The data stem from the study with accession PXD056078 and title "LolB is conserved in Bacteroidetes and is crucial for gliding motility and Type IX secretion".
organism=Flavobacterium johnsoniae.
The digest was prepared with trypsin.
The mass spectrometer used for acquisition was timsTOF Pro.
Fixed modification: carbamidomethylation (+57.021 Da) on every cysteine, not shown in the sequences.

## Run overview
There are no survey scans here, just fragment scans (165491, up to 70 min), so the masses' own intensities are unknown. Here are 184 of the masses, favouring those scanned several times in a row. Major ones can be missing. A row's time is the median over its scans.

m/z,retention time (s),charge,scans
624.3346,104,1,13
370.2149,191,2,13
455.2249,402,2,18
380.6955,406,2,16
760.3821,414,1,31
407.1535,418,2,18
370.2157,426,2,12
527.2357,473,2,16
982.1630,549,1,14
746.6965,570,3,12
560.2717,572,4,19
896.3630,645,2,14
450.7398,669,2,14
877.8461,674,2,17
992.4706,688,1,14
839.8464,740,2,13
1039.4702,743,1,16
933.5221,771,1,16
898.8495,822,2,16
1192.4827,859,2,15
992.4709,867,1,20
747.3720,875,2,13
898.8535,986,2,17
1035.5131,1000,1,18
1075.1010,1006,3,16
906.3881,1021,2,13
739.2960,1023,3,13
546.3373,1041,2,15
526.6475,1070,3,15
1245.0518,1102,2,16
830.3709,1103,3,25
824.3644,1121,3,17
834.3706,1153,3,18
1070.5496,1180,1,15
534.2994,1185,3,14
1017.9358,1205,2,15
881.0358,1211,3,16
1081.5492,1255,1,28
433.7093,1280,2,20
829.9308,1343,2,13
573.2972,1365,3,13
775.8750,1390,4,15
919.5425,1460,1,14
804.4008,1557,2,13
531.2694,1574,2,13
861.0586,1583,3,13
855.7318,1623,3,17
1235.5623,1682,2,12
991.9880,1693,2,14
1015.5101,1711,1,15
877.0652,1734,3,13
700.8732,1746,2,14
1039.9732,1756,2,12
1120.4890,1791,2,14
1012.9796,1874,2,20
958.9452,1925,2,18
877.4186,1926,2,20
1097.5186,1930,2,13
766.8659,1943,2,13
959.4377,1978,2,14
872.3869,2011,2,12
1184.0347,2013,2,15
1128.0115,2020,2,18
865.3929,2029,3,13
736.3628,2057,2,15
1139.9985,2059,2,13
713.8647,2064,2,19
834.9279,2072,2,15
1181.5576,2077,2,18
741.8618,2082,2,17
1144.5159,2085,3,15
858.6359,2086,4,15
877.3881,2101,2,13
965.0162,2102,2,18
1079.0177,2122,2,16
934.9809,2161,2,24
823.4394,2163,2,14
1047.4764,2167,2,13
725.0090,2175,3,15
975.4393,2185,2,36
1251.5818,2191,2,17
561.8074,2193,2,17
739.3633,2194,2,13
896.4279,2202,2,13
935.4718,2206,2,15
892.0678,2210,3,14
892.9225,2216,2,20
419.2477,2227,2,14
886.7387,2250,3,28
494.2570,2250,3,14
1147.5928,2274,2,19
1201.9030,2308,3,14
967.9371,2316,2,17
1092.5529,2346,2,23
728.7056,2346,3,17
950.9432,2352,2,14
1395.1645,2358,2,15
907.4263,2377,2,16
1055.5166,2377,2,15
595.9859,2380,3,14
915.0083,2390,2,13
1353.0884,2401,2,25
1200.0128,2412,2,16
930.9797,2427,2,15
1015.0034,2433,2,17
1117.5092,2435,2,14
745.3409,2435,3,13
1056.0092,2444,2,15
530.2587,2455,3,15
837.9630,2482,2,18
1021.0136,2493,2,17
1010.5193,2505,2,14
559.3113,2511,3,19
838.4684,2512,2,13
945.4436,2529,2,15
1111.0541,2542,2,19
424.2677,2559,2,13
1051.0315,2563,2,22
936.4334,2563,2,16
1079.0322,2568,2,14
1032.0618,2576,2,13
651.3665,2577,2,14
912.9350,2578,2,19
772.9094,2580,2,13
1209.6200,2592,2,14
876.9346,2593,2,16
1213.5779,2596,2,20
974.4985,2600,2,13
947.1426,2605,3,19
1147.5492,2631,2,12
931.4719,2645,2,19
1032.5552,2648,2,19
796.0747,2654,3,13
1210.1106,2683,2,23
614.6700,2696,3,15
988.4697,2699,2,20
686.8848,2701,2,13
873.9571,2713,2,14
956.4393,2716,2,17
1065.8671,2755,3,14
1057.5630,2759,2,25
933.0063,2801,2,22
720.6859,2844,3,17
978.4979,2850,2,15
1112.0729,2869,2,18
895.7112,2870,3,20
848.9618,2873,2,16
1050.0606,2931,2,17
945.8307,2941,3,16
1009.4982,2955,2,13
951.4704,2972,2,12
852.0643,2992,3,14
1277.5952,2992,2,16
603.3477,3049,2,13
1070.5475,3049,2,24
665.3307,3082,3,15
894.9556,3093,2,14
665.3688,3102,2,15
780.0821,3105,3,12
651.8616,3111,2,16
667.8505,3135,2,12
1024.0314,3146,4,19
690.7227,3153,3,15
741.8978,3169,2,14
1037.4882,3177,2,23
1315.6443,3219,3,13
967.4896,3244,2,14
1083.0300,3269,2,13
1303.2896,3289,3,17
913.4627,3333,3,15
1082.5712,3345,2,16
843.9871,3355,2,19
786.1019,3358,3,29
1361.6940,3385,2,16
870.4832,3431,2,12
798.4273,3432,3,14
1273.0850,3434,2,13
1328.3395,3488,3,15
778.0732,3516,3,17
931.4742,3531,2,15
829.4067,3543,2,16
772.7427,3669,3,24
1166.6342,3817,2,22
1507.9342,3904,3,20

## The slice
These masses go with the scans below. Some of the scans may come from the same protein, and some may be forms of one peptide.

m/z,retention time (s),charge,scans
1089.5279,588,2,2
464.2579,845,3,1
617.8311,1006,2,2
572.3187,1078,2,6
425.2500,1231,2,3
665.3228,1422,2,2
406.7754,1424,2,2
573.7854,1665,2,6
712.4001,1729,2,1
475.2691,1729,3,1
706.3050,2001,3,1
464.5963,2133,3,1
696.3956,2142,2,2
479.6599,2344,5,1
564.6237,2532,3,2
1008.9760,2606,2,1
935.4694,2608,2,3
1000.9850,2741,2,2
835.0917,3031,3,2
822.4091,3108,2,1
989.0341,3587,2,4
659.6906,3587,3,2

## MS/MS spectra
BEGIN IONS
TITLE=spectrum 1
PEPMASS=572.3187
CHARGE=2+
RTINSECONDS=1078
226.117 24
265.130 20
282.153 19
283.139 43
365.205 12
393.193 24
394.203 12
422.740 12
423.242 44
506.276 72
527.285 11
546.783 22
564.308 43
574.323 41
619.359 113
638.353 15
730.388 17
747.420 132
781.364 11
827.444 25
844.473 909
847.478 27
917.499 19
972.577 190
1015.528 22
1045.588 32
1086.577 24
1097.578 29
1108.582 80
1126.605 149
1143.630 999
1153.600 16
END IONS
Ion assignments: {"y3 +MSR": 393.19, "y4 +I": 506.28, "y5 +I": 619.36, "y6 +Q": 747.42, "y7 +P": 844.47, "y7^2": 422.74, "y8 +K": 972.58, "y6-NH3": 730.39, "y6-H2O^2": 365.21, "y7-NH3": 827.44, "b3-H2O": 282.15, "b3-NH3": 283.14, "parent": 1143.63, "int(PQ)": 226.12}
Top candidate: GNKPQIIMSR (99%)
From: Transcription termination/antitermination protein NusA (nusA, A0A1M5G7I2)

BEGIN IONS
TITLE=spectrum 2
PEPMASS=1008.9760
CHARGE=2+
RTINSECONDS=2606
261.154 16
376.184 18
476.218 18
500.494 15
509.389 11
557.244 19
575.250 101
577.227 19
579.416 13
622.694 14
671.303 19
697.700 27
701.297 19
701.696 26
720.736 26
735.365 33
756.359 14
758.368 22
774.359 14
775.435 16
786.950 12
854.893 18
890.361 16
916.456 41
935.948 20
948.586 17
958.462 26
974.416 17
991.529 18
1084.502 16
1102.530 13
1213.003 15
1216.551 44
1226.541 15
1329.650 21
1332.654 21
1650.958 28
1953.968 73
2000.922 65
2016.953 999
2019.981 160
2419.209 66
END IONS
Ion assignments: {"y2 +NK": 261.15, "y3 +D": 376.18, "y10": 1216.55, "y11 +I": 1329.65, "b5": 575.25, "b8 +LID": 916.46, "b16^2": 935.95, "y9-NH3": 1084.50, "b5-H2O": 557.24, "b6-NH3": 671.30, "parent": 2016.95}
Top candidate: M(+15.99)ENLALIDSFSEFKDNK (90%)
From: Transcription termination/antitermination protein NusA (nusA, A0A1M5G7I2)

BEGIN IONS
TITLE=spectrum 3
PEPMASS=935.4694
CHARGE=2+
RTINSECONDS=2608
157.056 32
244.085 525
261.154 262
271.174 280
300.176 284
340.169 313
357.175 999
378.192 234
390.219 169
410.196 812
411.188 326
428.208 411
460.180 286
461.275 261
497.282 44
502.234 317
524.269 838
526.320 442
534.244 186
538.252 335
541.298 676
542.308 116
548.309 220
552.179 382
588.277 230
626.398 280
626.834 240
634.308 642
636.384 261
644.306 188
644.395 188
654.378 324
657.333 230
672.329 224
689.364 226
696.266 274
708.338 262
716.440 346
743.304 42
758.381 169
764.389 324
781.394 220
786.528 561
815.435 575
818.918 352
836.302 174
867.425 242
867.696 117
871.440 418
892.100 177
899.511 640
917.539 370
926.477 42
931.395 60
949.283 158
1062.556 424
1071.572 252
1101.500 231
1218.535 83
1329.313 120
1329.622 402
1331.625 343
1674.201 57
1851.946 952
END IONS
Ion assignments: {"y2 +NK": 261.15, "y7": 867.43, "y9 +SF": 1101.50, "y11 +ID": 1329.62, "b3 +ENL": 357.18, "b4 +A": 428.21, "b5 +L": 541.30, "b6 +I": 654.38, "y5-NH3": 634.31, "b4-H2O": 410.20, "b4-NH3": 411.19, "b5-NH3": 524.27}
Top candidate: ENLALIDSFSEFKDNK (85%) / other (15%)
From: Transcription termination/antitermination protein NusA (nusA, A0A1M5G7I2)

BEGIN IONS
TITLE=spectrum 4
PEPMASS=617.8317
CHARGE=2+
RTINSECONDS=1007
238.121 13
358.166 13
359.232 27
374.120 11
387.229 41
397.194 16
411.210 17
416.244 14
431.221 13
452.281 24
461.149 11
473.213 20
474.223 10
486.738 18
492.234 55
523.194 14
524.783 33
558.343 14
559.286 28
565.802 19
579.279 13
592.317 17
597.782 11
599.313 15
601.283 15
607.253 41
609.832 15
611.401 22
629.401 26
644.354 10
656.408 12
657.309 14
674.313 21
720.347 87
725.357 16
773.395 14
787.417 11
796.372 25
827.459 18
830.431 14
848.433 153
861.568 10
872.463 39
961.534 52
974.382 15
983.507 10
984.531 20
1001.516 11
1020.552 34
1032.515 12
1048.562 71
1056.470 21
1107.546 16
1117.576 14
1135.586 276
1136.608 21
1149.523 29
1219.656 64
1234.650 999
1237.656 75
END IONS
Ion assignments: {"y4": 492.23, "y5 +D": 607.25, "y6 +I": 720.35, "y7 +K": 848.43, "y8 +I": 961.53, "y9 +S": 1048.56, "y9^2": 524.78, "y10 +S": 1135.59, "b4": 387.23, "b8": 872.46, "b9 +E": 1001.52, "y4-H2O": 474.22, "y7-H2O": 830.43, "y10-H2O": 1117.58, "y10-H2O^2": 559.29, "b9-H2O": 983.51, "a4": 359.23, "int(IDE)": 358.17, "int(DEE)": 374.12}
Top candidate: VSSIKIDEESK (99%)
From: Transcription termination/antitermination protein NusA (nusA, A0A1M5G7I2)

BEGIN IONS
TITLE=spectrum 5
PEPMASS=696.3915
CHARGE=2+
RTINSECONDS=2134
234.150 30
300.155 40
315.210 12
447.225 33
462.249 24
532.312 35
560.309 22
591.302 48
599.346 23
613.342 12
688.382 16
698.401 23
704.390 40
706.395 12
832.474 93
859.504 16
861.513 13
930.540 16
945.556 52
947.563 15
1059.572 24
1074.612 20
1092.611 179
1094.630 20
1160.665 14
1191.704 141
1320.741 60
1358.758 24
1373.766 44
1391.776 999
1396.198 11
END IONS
Ion assignments: {"y4": 462.25, "y5 +E": 591.30, "y6 +L": 704.39, "y7 +K": 832.47, "y8 +L": 945.56, "y9 +F": 1092.61, "y10 +V": 1191.70, "y11 +E": 1320.74, "b3 +AEV": 300.16, "b4 +F": 447.23, "b5 +L": 560.31, "b8 +KLE": 930.54, "b9 +E": 1059.57, "y9-H2O": 1074.61, "a5": 532.31, "parent": 1391.78}
Top candidate: AEVFLKLEEVSK (99%)
From: Transcription termination/antitermination protein NusA (nusA, A0A1M5G7I2)

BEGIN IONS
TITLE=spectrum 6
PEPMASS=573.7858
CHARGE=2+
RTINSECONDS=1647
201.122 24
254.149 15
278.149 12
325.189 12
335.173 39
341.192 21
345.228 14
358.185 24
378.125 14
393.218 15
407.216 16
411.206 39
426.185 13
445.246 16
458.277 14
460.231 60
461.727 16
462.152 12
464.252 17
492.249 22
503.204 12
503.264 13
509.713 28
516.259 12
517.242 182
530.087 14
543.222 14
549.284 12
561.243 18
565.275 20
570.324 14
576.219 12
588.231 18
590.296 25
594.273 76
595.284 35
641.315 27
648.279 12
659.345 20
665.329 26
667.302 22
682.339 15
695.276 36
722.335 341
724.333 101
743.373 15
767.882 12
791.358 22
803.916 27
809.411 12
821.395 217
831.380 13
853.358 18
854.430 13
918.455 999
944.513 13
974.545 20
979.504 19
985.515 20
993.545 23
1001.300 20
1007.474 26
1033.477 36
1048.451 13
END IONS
Ion assignments: {"y2 +MK": 278.15, "y3 +G": 335.17, "y5 +CV": 594.27, "y7 +GA": 722.34, "y8 +V": 821.40, "y8^2": 411.21, "y9 +P": 918.46, "y10 +D": 1033.48, "y10^2": 517.24, "y6-NH3": 648.28, "b5-H2O": 464.25, "a2": 201.12, "parent-NH3^2": 565.28, "int(PVG)": 254.15}
Top candidate: IDPVGACVGMK (99%)
From: Transcription termination/antitermination protein NusA (nusA, A0A1M5G7I2)

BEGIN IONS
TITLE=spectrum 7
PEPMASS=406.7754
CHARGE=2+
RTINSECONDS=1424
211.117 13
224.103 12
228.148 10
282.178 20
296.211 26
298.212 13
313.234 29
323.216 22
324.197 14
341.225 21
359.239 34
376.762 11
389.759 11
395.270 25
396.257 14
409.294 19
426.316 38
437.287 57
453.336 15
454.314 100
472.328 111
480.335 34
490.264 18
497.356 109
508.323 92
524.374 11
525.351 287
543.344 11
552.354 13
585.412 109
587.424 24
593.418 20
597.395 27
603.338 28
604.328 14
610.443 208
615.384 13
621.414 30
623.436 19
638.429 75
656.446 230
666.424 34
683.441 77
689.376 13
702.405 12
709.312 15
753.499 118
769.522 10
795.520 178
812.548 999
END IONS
Ion assignments: {"y3 +ALR": 359.24, "y4 +L": 472.33, "y5 +I": 585.41, "y6 +A": 656.45, "b2 +RA": 228.15, "b3 +I": 341.23, "b4 +L": 454.31, "b5 +A": 525.35, "b6 +L": 638.43, "b2-NH3": 211.12, "b3-H2O": 323.22, "b3-NH3": 324.20, "b4-NH3": 437.29, "b5-NH3": 508.32, "b6-NH3": 621.41, "a3": 313.23, "a4": 426.32, "a5": 497.36, "a6": 610.44, "parent": 812.55, "int(AIL)": 298.21}
Top candidate: RAILALR (99%)
From: Transcription termination/antitermination protein NusA (nusA, A0A1M5G7I2)

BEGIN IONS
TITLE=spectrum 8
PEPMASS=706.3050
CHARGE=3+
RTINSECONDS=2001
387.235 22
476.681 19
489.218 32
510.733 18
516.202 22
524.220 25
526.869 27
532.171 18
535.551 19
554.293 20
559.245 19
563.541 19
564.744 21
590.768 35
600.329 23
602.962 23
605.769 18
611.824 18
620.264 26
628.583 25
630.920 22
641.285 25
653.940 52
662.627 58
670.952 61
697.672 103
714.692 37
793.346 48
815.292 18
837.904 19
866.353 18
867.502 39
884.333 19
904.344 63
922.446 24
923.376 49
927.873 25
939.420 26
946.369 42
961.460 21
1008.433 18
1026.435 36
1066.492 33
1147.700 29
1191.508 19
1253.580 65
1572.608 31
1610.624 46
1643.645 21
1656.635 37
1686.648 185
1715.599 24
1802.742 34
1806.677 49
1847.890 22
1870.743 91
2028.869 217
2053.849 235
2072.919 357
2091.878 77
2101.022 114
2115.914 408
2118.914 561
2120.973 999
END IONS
Ion assignments: no assignments
Top candidate: none found

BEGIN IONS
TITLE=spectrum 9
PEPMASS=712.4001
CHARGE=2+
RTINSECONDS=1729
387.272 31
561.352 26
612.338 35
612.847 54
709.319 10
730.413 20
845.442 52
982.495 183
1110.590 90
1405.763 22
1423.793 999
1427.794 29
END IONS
Ion assignments: {"y3 +LVR": 387.27, "y6 +VED": 730.41, "y7 +D": 845.44, "y8 +H": 982.50, "y9 +K": 1110.59, "y10^2 +L": 612.34, "b5-H2O": 561.35, "parent": 1423.79}
Top candidate: SILKHDVEDLVR (99%)
From: Transcription termination/antitermination protein NusA (nusA, A0A1M5G7I2)

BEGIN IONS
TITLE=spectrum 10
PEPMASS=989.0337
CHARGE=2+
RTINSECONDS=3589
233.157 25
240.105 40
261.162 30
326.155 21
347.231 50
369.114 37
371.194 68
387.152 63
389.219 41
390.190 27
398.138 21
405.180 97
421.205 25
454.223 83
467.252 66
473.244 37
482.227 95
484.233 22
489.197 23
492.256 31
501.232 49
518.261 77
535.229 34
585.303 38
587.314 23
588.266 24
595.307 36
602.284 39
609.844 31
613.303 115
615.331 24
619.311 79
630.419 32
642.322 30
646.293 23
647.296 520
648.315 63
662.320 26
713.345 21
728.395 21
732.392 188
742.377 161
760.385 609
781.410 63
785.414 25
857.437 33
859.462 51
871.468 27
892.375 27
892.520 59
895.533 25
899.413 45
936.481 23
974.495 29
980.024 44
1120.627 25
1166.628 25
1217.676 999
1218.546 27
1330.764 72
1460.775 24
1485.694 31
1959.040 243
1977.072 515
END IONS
Ion assignments: {"y3 +TVK": 347.23, "y6 +GLI": 630.42, "y8 +FD": 892.52, "y10 +EV": 1120.63, "y11 +P": 1217.68, "y12 +I": 1330.76, "b2 +LF": 261.16, "b4 +EQ": 518.26, "b5 +E": 647.30, "b6 +I": 760.39, "b7 +P": 857.44, "b4-NH3": 501.23, "b6-H2O": 742.38, "a5": 619.31, "a6": 732.39, "parent-H2O^2": 980.02, "parent": 1977.07, "int(QEI)": 371.19, "int(EQE)": 387.15, "int(FEQ)": 405.18, "int(PEVFD)": 588.27}
Top candidate: LFEQEIPEVFDGLITVK (95%)
From: Transcription termination/antitermination protein NusA (nusA, A0A1M5G7I2)

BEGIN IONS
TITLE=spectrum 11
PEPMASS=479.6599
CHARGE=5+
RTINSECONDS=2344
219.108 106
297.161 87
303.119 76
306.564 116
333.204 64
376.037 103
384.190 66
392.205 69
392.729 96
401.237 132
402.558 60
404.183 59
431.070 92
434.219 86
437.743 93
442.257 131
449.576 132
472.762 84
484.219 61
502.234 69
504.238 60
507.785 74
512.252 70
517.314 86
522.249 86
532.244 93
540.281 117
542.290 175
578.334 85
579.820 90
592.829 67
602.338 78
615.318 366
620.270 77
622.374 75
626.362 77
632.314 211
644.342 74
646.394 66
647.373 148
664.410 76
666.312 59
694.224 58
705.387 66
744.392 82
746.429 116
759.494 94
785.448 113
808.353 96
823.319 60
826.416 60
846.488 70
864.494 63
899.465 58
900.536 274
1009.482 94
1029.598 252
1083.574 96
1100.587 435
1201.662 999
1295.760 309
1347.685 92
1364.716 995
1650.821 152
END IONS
Ion assignments: {"y5": 664.41, "y6^2 +H": 401.24, "y7 +V": 900.54, "y8 +E": 1029.60, "y9 +A": 1100.59, "y10 +T": 1201.66, "y11 +Y": 1364.72, "y5-NH3": 647.37, "y7-NH3^2": 442.26, "y9-NH3": 1083.57, "y9-NH3^2": 542.29, "y10-NH3^2": 592.83, "b4-NH3": 502.23, "b5-NH3": 615.32, "b7-H2O^2": 392.73, "b8-H2O": 899.47, "b12-H2O": 1347.69}
Top candidate: QFKDIIGDIYTAEVHHVRPR (90%)
From: Transcription termination/antitermination protein NusA (nusA, A0A1M5G7I2)

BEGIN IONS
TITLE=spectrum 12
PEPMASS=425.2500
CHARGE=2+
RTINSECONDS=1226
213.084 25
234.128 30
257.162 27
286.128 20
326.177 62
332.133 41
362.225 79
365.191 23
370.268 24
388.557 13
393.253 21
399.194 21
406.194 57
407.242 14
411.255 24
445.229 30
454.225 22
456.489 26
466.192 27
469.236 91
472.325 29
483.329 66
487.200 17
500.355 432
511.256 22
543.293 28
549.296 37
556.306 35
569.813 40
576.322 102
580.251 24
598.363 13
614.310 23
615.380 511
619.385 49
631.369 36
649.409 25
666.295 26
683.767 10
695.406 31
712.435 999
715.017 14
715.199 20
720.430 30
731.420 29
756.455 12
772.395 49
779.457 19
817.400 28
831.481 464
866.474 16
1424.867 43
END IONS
Ion assignments: no assignments
Top candidate: no reliable match

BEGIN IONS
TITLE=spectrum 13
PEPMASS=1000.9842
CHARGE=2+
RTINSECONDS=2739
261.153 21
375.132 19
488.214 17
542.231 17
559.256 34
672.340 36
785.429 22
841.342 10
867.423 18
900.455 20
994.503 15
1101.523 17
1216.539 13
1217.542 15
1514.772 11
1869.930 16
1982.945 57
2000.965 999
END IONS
Relative to scan 2, the neutral mass is about 15.98 Da lighter. Shared peaks include scan 2's y2 and y10. Shifted by that mass: scan 2's b5 to 559.26, b8 to 900.46.
Ion assignments: {"y2 +NK": 261.15, "y7": 867.42, "y9 +SF": 1101.52, "y10 +D": 1216.54, "y16": 1869.93, "b3 +MEN": 375.13, "b4 +L": 488.21, "b5 +A": 559.26, "b6 +L": 672.34, "b7 +I": 785.43, "b8 +D": 900.46, "b5-NH3": 542.23, "parent": 2000.97, "y10 13C": 1217.54}
Top candidate: MENLALIDSFSEFKDNK (99%)
From: Transcription termination/antitermination protein NusA (nusA, A0A1M5G7I2)

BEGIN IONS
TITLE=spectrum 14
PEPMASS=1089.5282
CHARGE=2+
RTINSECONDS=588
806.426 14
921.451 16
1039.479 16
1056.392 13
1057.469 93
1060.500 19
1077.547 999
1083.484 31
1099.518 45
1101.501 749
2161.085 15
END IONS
Ion assignments: no assignments
Top candidate: unassigned

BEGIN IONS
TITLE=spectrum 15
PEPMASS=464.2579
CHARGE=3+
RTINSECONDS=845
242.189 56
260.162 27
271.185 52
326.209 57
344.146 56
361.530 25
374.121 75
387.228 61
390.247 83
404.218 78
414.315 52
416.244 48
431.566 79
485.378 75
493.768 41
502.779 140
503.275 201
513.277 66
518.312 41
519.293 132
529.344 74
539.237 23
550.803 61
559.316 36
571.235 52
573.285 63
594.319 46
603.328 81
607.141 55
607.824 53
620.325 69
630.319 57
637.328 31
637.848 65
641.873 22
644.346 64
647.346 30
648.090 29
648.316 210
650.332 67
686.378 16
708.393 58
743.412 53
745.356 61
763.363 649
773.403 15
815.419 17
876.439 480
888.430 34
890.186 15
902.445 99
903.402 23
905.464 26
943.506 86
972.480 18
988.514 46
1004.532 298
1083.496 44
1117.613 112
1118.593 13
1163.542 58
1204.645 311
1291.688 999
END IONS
Relative to scan 4, this peptide measures about 156.10 Da heavier. Recurring here: scan 4's b4. Shifted by that mass: that scan's y5 to 763.36 (y6 here), y6 to 876.44 (y7 here), y7 to 1004.53 (y8 here), y8 to 1117.61 (y9 here), y9 to 1204.65 (y10 here).
Ion assignments: {"y3 +SKR": 390.25, "y4 +E": 519.29, "y6 +DE": 763.36, "y7 +I": 876.44, "y8 +K": 1004.53, "y8^2": 502.78, "y9 +I": 1117.61, "y9^2": 559.32, "y10 +S": 1204.65, "y11 +S": 1291.69, "b4": 387.23, "y5-H2O": 630.32, "y6-H2O": 745.36, "y8-H2O^2": 493.77, "y9-NH3^2": 550.80, "y10-NH3^2": 594.32, "int(IK)": 242.19, "int(DEE)": 374.12}
Top candidate: VSSIKIDEESKR (99%)
From: Transcription termination/antitermination protein NusA (nusA, A0A1M5G7I2)

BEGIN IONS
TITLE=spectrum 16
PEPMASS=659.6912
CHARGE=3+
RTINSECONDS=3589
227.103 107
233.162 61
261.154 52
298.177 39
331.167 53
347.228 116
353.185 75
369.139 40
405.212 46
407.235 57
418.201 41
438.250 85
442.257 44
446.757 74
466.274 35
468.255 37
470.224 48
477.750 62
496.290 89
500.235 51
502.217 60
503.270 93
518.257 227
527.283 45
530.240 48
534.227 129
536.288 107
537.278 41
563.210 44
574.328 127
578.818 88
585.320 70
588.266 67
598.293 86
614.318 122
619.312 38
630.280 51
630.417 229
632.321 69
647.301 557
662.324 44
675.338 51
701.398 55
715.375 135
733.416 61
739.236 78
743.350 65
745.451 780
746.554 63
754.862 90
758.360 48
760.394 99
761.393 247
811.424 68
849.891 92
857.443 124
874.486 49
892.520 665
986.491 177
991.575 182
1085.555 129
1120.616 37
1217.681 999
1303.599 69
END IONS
Same neutral mass as scan 10, in a different charge state and at about the same time. Shared peaks include that scan's b5, b6, b7, y3, y6, y8, y10 and y11.
Ion assignments: {"y3 +TVK": 347.23, "y6 +GLI": 630.42, "y7 +D": 745.45, "y8 +F": 892.52, "y8^2": 446.76, "y9 +V": 991.58, "y9^2": 496.29, "y10 +E": 1120.62, "y11 +P": 1217.68, "b4": 518.26, "b5 +E": 647.30, "b6 +I": 760.39, "b7 +P": 857.44, "b8 +E": 986.49, "b9 +V": 1085.56, "y8-H2O": 874.49, "y8-NH3^2": 438.25, "b5-NH3": 630.28, "b6-NH3": 743.35, "a2": 233.16, "int(PE)": 227.10, "int(EQEI)": 500.24, "int(PEVFD)": 588.27}
Top candidate: LFEQEIPEVFDGLITVK (99%)
From: Transcription termination/antitermination protein NusA (nusA, A0A1M5G7I2)

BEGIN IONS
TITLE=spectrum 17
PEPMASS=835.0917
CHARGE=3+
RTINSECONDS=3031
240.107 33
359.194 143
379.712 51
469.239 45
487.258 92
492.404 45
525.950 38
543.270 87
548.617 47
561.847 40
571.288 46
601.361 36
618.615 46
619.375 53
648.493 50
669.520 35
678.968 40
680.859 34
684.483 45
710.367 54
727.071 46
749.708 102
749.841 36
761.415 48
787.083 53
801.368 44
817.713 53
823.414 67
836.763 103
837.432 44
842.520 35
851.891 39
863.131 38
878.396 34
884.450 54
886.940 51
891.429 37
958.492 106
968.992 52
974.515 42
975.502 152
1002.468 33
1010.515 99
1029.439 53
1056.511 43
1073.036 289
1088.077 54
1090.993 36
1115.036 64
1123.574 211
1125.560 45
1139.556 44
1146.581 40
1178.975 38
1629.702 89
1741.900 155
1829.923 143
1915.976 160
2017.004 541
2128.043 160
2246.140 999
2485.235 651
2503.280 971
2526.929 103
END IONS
Ion assignments: no assignments
Top candidate: not identified

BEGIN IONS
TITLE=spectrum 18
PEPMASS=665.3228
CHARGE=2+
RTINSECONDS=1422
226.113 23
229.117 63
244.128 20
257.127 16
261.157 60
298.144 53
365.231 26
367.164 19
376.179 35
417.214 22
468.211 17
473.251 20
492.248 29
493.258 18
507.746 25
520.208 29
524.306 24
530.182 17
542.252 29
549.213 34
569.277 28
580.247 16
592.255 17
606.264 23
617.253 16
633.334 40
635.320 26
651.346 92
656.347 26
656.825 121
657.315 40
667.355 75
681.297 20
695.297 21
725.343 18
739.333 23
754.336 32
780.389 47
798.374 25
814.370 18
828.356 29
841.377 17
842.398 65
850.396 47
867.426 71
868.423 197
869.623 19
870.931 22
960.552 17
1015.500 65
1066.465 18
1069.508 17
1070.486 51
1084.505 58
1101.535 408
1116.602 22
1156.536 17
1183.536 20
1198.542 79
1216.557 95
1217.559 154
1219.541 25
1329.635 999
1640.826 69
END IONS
Against scan 13, this peptide measures about 671.32 Da lighter. The peaks in common include scan 13's y2, y7, y9 and y10.
Ion assignments: {"y2 +NK": 261.16, "y3 +D": 376.18, "y5 +FK": 651.35, "y6 +E": 780.39, "y7 +S": 867.43, "y8^2 +F": 507.75, "y9 +S": 1101.54, "y10 +D": 1216.56, "b2 +ID": 229.12, "b10": 1183.54, "y2-NH3": 244.13, "y5-H2O": 633.33, "y7-NH3": 850.40, "y9-NH3": 1084.51, "y9-H2O^2": 542.25, "y10-H2O": 1198.54, "b3-H2O": 298.14, "parent": 1329.64, "int(SEFK)": 492.25}
Top candidate: IDSFSEFKDNK (99%)
From: Transcription termination/antitermination protein NusA (nusA, A0A1M5G7I2)

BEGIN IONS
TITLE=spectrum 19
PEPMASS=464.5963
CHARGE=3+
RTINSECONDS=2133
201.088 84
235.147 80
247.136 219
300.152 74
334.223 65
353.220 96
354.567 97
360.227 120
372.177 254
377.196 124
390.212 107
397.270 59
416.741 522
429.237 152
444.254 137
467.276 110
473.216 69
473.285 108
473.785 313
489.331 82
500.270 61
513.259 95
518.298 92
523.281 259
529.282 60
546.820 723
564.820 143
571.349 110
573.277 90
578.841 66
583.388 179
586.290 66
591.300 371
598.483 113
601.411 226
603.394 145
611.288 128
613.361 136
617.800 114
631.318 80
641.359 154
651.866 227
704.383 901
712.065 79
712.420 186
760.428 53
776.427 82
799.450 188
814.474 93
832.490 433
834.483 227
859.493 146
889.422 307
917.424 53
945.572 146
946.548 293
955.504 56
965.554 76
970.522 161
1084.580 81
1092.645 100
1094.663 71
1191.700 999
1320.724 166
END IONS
The same neutral mass as scan 5, at another charge and at about the same time. Recurring here: that scan's b3, y5, y6, y7, y8, y10 and y11.
Ion assignments: {"y5": 591.30, "y6 +L": 704.38, "y7 +K": 832.49, "y7^2": 416.74, "y8 +L": 945.57, "y8^2": 473.29, "y9 +F": 1092.65, "y9^2": 546.82, "y10 +V": 1191.70, "y11 +E": 1320.72, "b2 +AE": 201.09, "b3 +V": 300.15, "y4-H2O": 444.25, "y5-H2O": 573.28, "y7-H2O": 814.47, "y11-H2O^2": 651.87, "int(VFL)": 360.23, "int(LEE)": 372.18, "int(KLEE)": 500.27}
Top candidate: AEVFLKLEEVSK (99%)
From: Transcription termination/antitermination protein NusA (nusA, A0A1M5G7I2)

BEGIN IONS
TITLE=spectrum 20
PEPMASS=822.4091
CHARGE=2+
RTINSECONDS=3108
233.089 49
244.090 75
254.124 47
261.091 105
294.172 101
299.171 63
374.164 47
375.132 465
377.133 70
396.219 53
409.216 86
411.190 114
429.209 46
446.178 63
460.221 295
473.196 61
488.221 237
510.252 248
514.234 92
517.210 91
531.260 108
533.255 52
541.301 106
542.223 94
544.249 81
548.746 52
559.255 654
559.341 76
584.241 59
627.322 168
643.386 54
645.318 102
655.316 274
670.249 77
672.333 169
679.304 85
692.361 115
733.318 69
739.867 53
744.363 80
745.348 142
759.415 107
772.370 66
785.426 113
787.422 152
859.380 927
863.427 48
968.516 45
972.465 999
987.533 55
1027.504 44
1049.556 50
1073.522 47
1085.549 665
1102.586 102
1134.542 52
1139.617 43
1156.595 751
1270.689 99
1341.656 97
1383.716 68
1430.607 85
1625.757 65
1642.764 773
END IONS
Against scan 13, the neutral mass is about 357.15 Da lighter. Shared peaks include that scan's b3, b4, b5, b6 and b7. Shifted by that mass: that scan's y9 to 744.36 (y6 here), y10 to 859.38 (y7 here).
Ion assignments: {"y4": 510.25, "y6 +SF": 744.36, "y7 +D": 859.38, "y8 +I": 972.47, "y9 +L": 1085.55, "y10 +A": 1156.60, "y12 +NL": 1383.72, "y12^2": 692.36, "b2 +ME": 261.09, "b3 +N": 375.13, "b4 +L": 488.22, "b5 +A": 559.26, "b6 +L": 672.33, "b7 +I": 785.43, "b10 +DSF": 1134.54, "b5-NH3": 542.22, "b6-NH3": 655.32, "a4": 460.22, "a5": 531.26, "int(NLA)": 299.17}
Top candidate: MENLALIDSFSEFK (99%)
From: Transcription termination/antitermination protein NusA (nusA, A0A1M5G7I2)

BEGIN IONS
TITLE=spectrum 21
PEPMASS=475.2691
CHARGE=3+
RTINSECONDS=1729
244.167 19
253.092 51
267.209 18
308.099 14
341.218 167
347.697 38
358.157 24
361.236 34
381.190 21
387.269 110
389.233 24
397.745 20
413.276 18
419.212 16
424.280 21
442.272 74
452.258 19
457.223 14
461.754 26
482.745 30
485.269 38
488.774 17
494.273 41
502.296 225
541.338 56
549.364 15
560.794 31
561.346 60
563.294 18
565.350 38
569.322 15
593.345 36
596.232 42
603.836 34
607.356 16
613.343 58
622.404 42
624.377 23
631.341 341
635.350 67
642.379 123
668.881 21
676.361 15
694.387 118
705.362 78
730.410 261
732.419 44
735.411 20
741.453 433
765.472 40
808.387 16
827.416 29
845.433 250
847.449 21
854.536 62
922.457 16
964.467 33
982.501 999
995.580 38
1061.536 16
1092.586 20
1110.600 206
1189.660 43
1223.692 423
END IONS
The same neutral mass as scan 9, in a different charge state and at about the same time. Shared peaks include scan 9's y3, y6, y7, y8 and y9.
Ion assignments: {"y3 +LVR": 387.27, "y4 +D": 502.30, "y5 +E": 631.34, "y6 +V": 730.41, "y7 +D": 845.43, "y8 +H": 982.50, "y9 +K": 1110.60, "y10 +L": 1223.69, "y11^2 +I": 668.88, "b6": 694.39, "b6^2": 347.70, "b8^2 +VE": 461.75, "y4-NH3": 485.27, "y7-H2O": 827.42, "y8-H2O": 964.47, "y8-H2O^2": 482.75, "y9-H2O": 1092.59, "y10-NH3^2": 603.84, "b5-H2O": 561.35, "int(HD)": 253.09, "int(KHD)": 381.19, "int(LKHD)": 494.27}
Top candidate: SILKHDVEDLVR (99%)
From: Transcription termination/antitermination protein NusA (nusA, A0A1M5G7I2)

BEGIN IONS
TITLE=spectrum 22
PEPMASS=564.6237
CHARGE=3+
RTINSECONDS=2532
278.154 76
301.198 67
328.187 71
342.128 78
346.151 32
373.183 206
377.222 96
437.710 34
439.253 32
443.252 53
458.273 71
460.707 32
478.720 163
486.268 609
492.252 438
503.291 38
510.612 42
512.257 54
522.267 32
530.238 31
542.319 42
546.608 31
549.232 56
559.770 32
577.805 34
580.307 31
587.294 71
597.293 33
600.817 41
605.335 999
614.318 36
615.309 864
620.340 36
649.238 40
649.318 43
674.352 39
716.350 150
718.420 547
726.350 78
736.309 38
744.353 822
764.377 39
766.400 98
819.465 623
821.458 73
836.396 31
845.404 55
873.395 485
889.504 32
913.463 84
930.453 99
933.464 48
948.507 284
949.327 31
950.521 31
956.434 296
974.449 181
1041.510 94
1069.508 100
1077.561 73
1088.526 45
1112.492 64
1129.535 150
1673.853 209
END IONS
Ion assignments: {"y2 +MK": 278.15, "y3 +V": 377.22, "y4 +D": 492.25, "y5 +L": 605.34, "y6 +I": 718.42, "y7 +T": 819.47, "y8 +E": 948.51, "y9 +E": 1077.56, "b3 +RTD": 373.18, "b4 +L": 486.27, "b5 +E": 615.31, "b6 +E": 744.35, "b7 +E": 873.40, "b8 +T": 974.45, "b10^2 +IL": 600.82, "b5-H2O": 597.29, "b6-H2O": 726.35, "b8-H2O": 956.43, "b8-H2O^2": 478.72, "b9-H2O": 1069.51, "b11-H2O^2": 649.32, "b13-H2O^2": 764.38, "a4": 458.27, "a7": 845.40, "int(LDV)": 328.19, "int(TILD)": 443.25}
Top candidate: RTDLEEETILDVMK (99%)
From: Transcription termination/antitermination protein NusA (nusA, A0A1M5G7I2)

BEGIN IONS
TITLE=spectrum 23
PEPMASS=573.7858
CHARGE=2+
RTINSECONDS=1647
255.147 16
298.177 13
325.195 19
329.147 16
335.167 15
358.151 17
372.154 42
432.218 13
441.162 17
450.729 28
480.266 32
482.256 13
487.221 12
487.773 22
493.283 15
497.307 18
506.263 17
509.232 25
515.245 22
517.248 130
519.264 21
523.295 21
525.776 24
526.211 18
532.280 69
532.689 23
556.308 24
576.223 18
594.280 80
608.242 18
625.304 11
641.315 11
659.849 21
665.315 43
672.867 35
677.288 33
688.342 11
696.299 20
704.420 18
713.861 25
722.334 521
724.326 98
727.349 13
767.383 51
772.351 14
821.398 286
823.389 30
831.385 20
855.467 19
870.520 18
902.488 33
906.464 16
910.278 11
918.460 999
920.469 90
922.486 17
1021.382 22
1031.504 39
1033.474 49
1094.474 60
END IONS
Same precursor as scan 6 and at about the same time. Recurring here: scan 6's y5, y7, y8, y9, y10 and y10^2.
Ion assignments: {"y5": 594.28, "y6 +A": 665.32, "y7 +G": 722.33, "y8 +V": 821.40, "y9 +P": 918.46, "y10 +D": 1033.47, "y10^2": 517.25, "b5": 482.26, "a3": 298.18}
Top candidate: IDPVGACVGMK (99%)
From: Transcription termination/antitermination protein NusA (nusA, A0A1M5G7I2)

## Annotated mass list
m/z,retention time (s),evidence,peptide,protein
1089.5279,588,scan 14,unlabelled,-
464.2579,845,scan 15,VSSIKIDEESKR,nusA
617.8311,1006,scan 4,VSSIKIDEESK,nusA
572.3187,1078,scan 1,GNKPQIIMSR,nusA
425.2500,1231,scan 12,unlabelled,-
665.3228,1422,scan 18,IDSFSEFKDNK,nusA
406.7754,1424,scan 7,RAILALR,nusA
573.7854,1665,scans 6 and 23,IDPVGACVGMK,nusA
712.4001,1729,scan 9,SILKHDVEDLVR,nusA
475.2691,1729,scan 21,SILKHDVEDLVR,nusA
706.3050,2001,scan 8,unlabelled,-
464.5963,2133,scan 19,AEVFLKLEEVSK,nusA
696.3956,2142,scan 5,AEVFLKLEEVSK,nusA
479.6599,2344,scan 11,QFKDIIGDIYTAEVHHVRPR,nusA
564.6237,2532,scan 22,RTDLEEETILDVMK,nusA
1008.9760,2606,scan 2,M(+15.99)ENLALIDSFSEFKDNK,nusA
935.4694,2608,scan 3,ENLALIDSFSEFKDNK,nusA
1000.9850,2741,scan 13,MENLALIDSFSEFKDNK,nusA
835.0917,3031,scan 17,unlabelled,-
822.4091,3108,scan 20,MENLALIDSFSEFK,nusA
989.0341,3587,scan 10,LFEQEIPEVFDGLITVK,nusA
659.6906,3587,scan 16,LFEQEIPEVFDGLITVK,nusA

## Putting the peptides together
- Scans 1, 2, 3, 4, 5, 6, 7, 9, 10, 11, 13, 15, 16, 18, 19, 20, 21, 22 and 23: 14 peptides of Transcription termination/antitermination protein NusA (nusA, A0A1M5G7I2). These scans cover residues 1-17, 108-114, 132-151, 193-202, 211-227, 248-258, 296-319 and 384-409 of its 417 residues.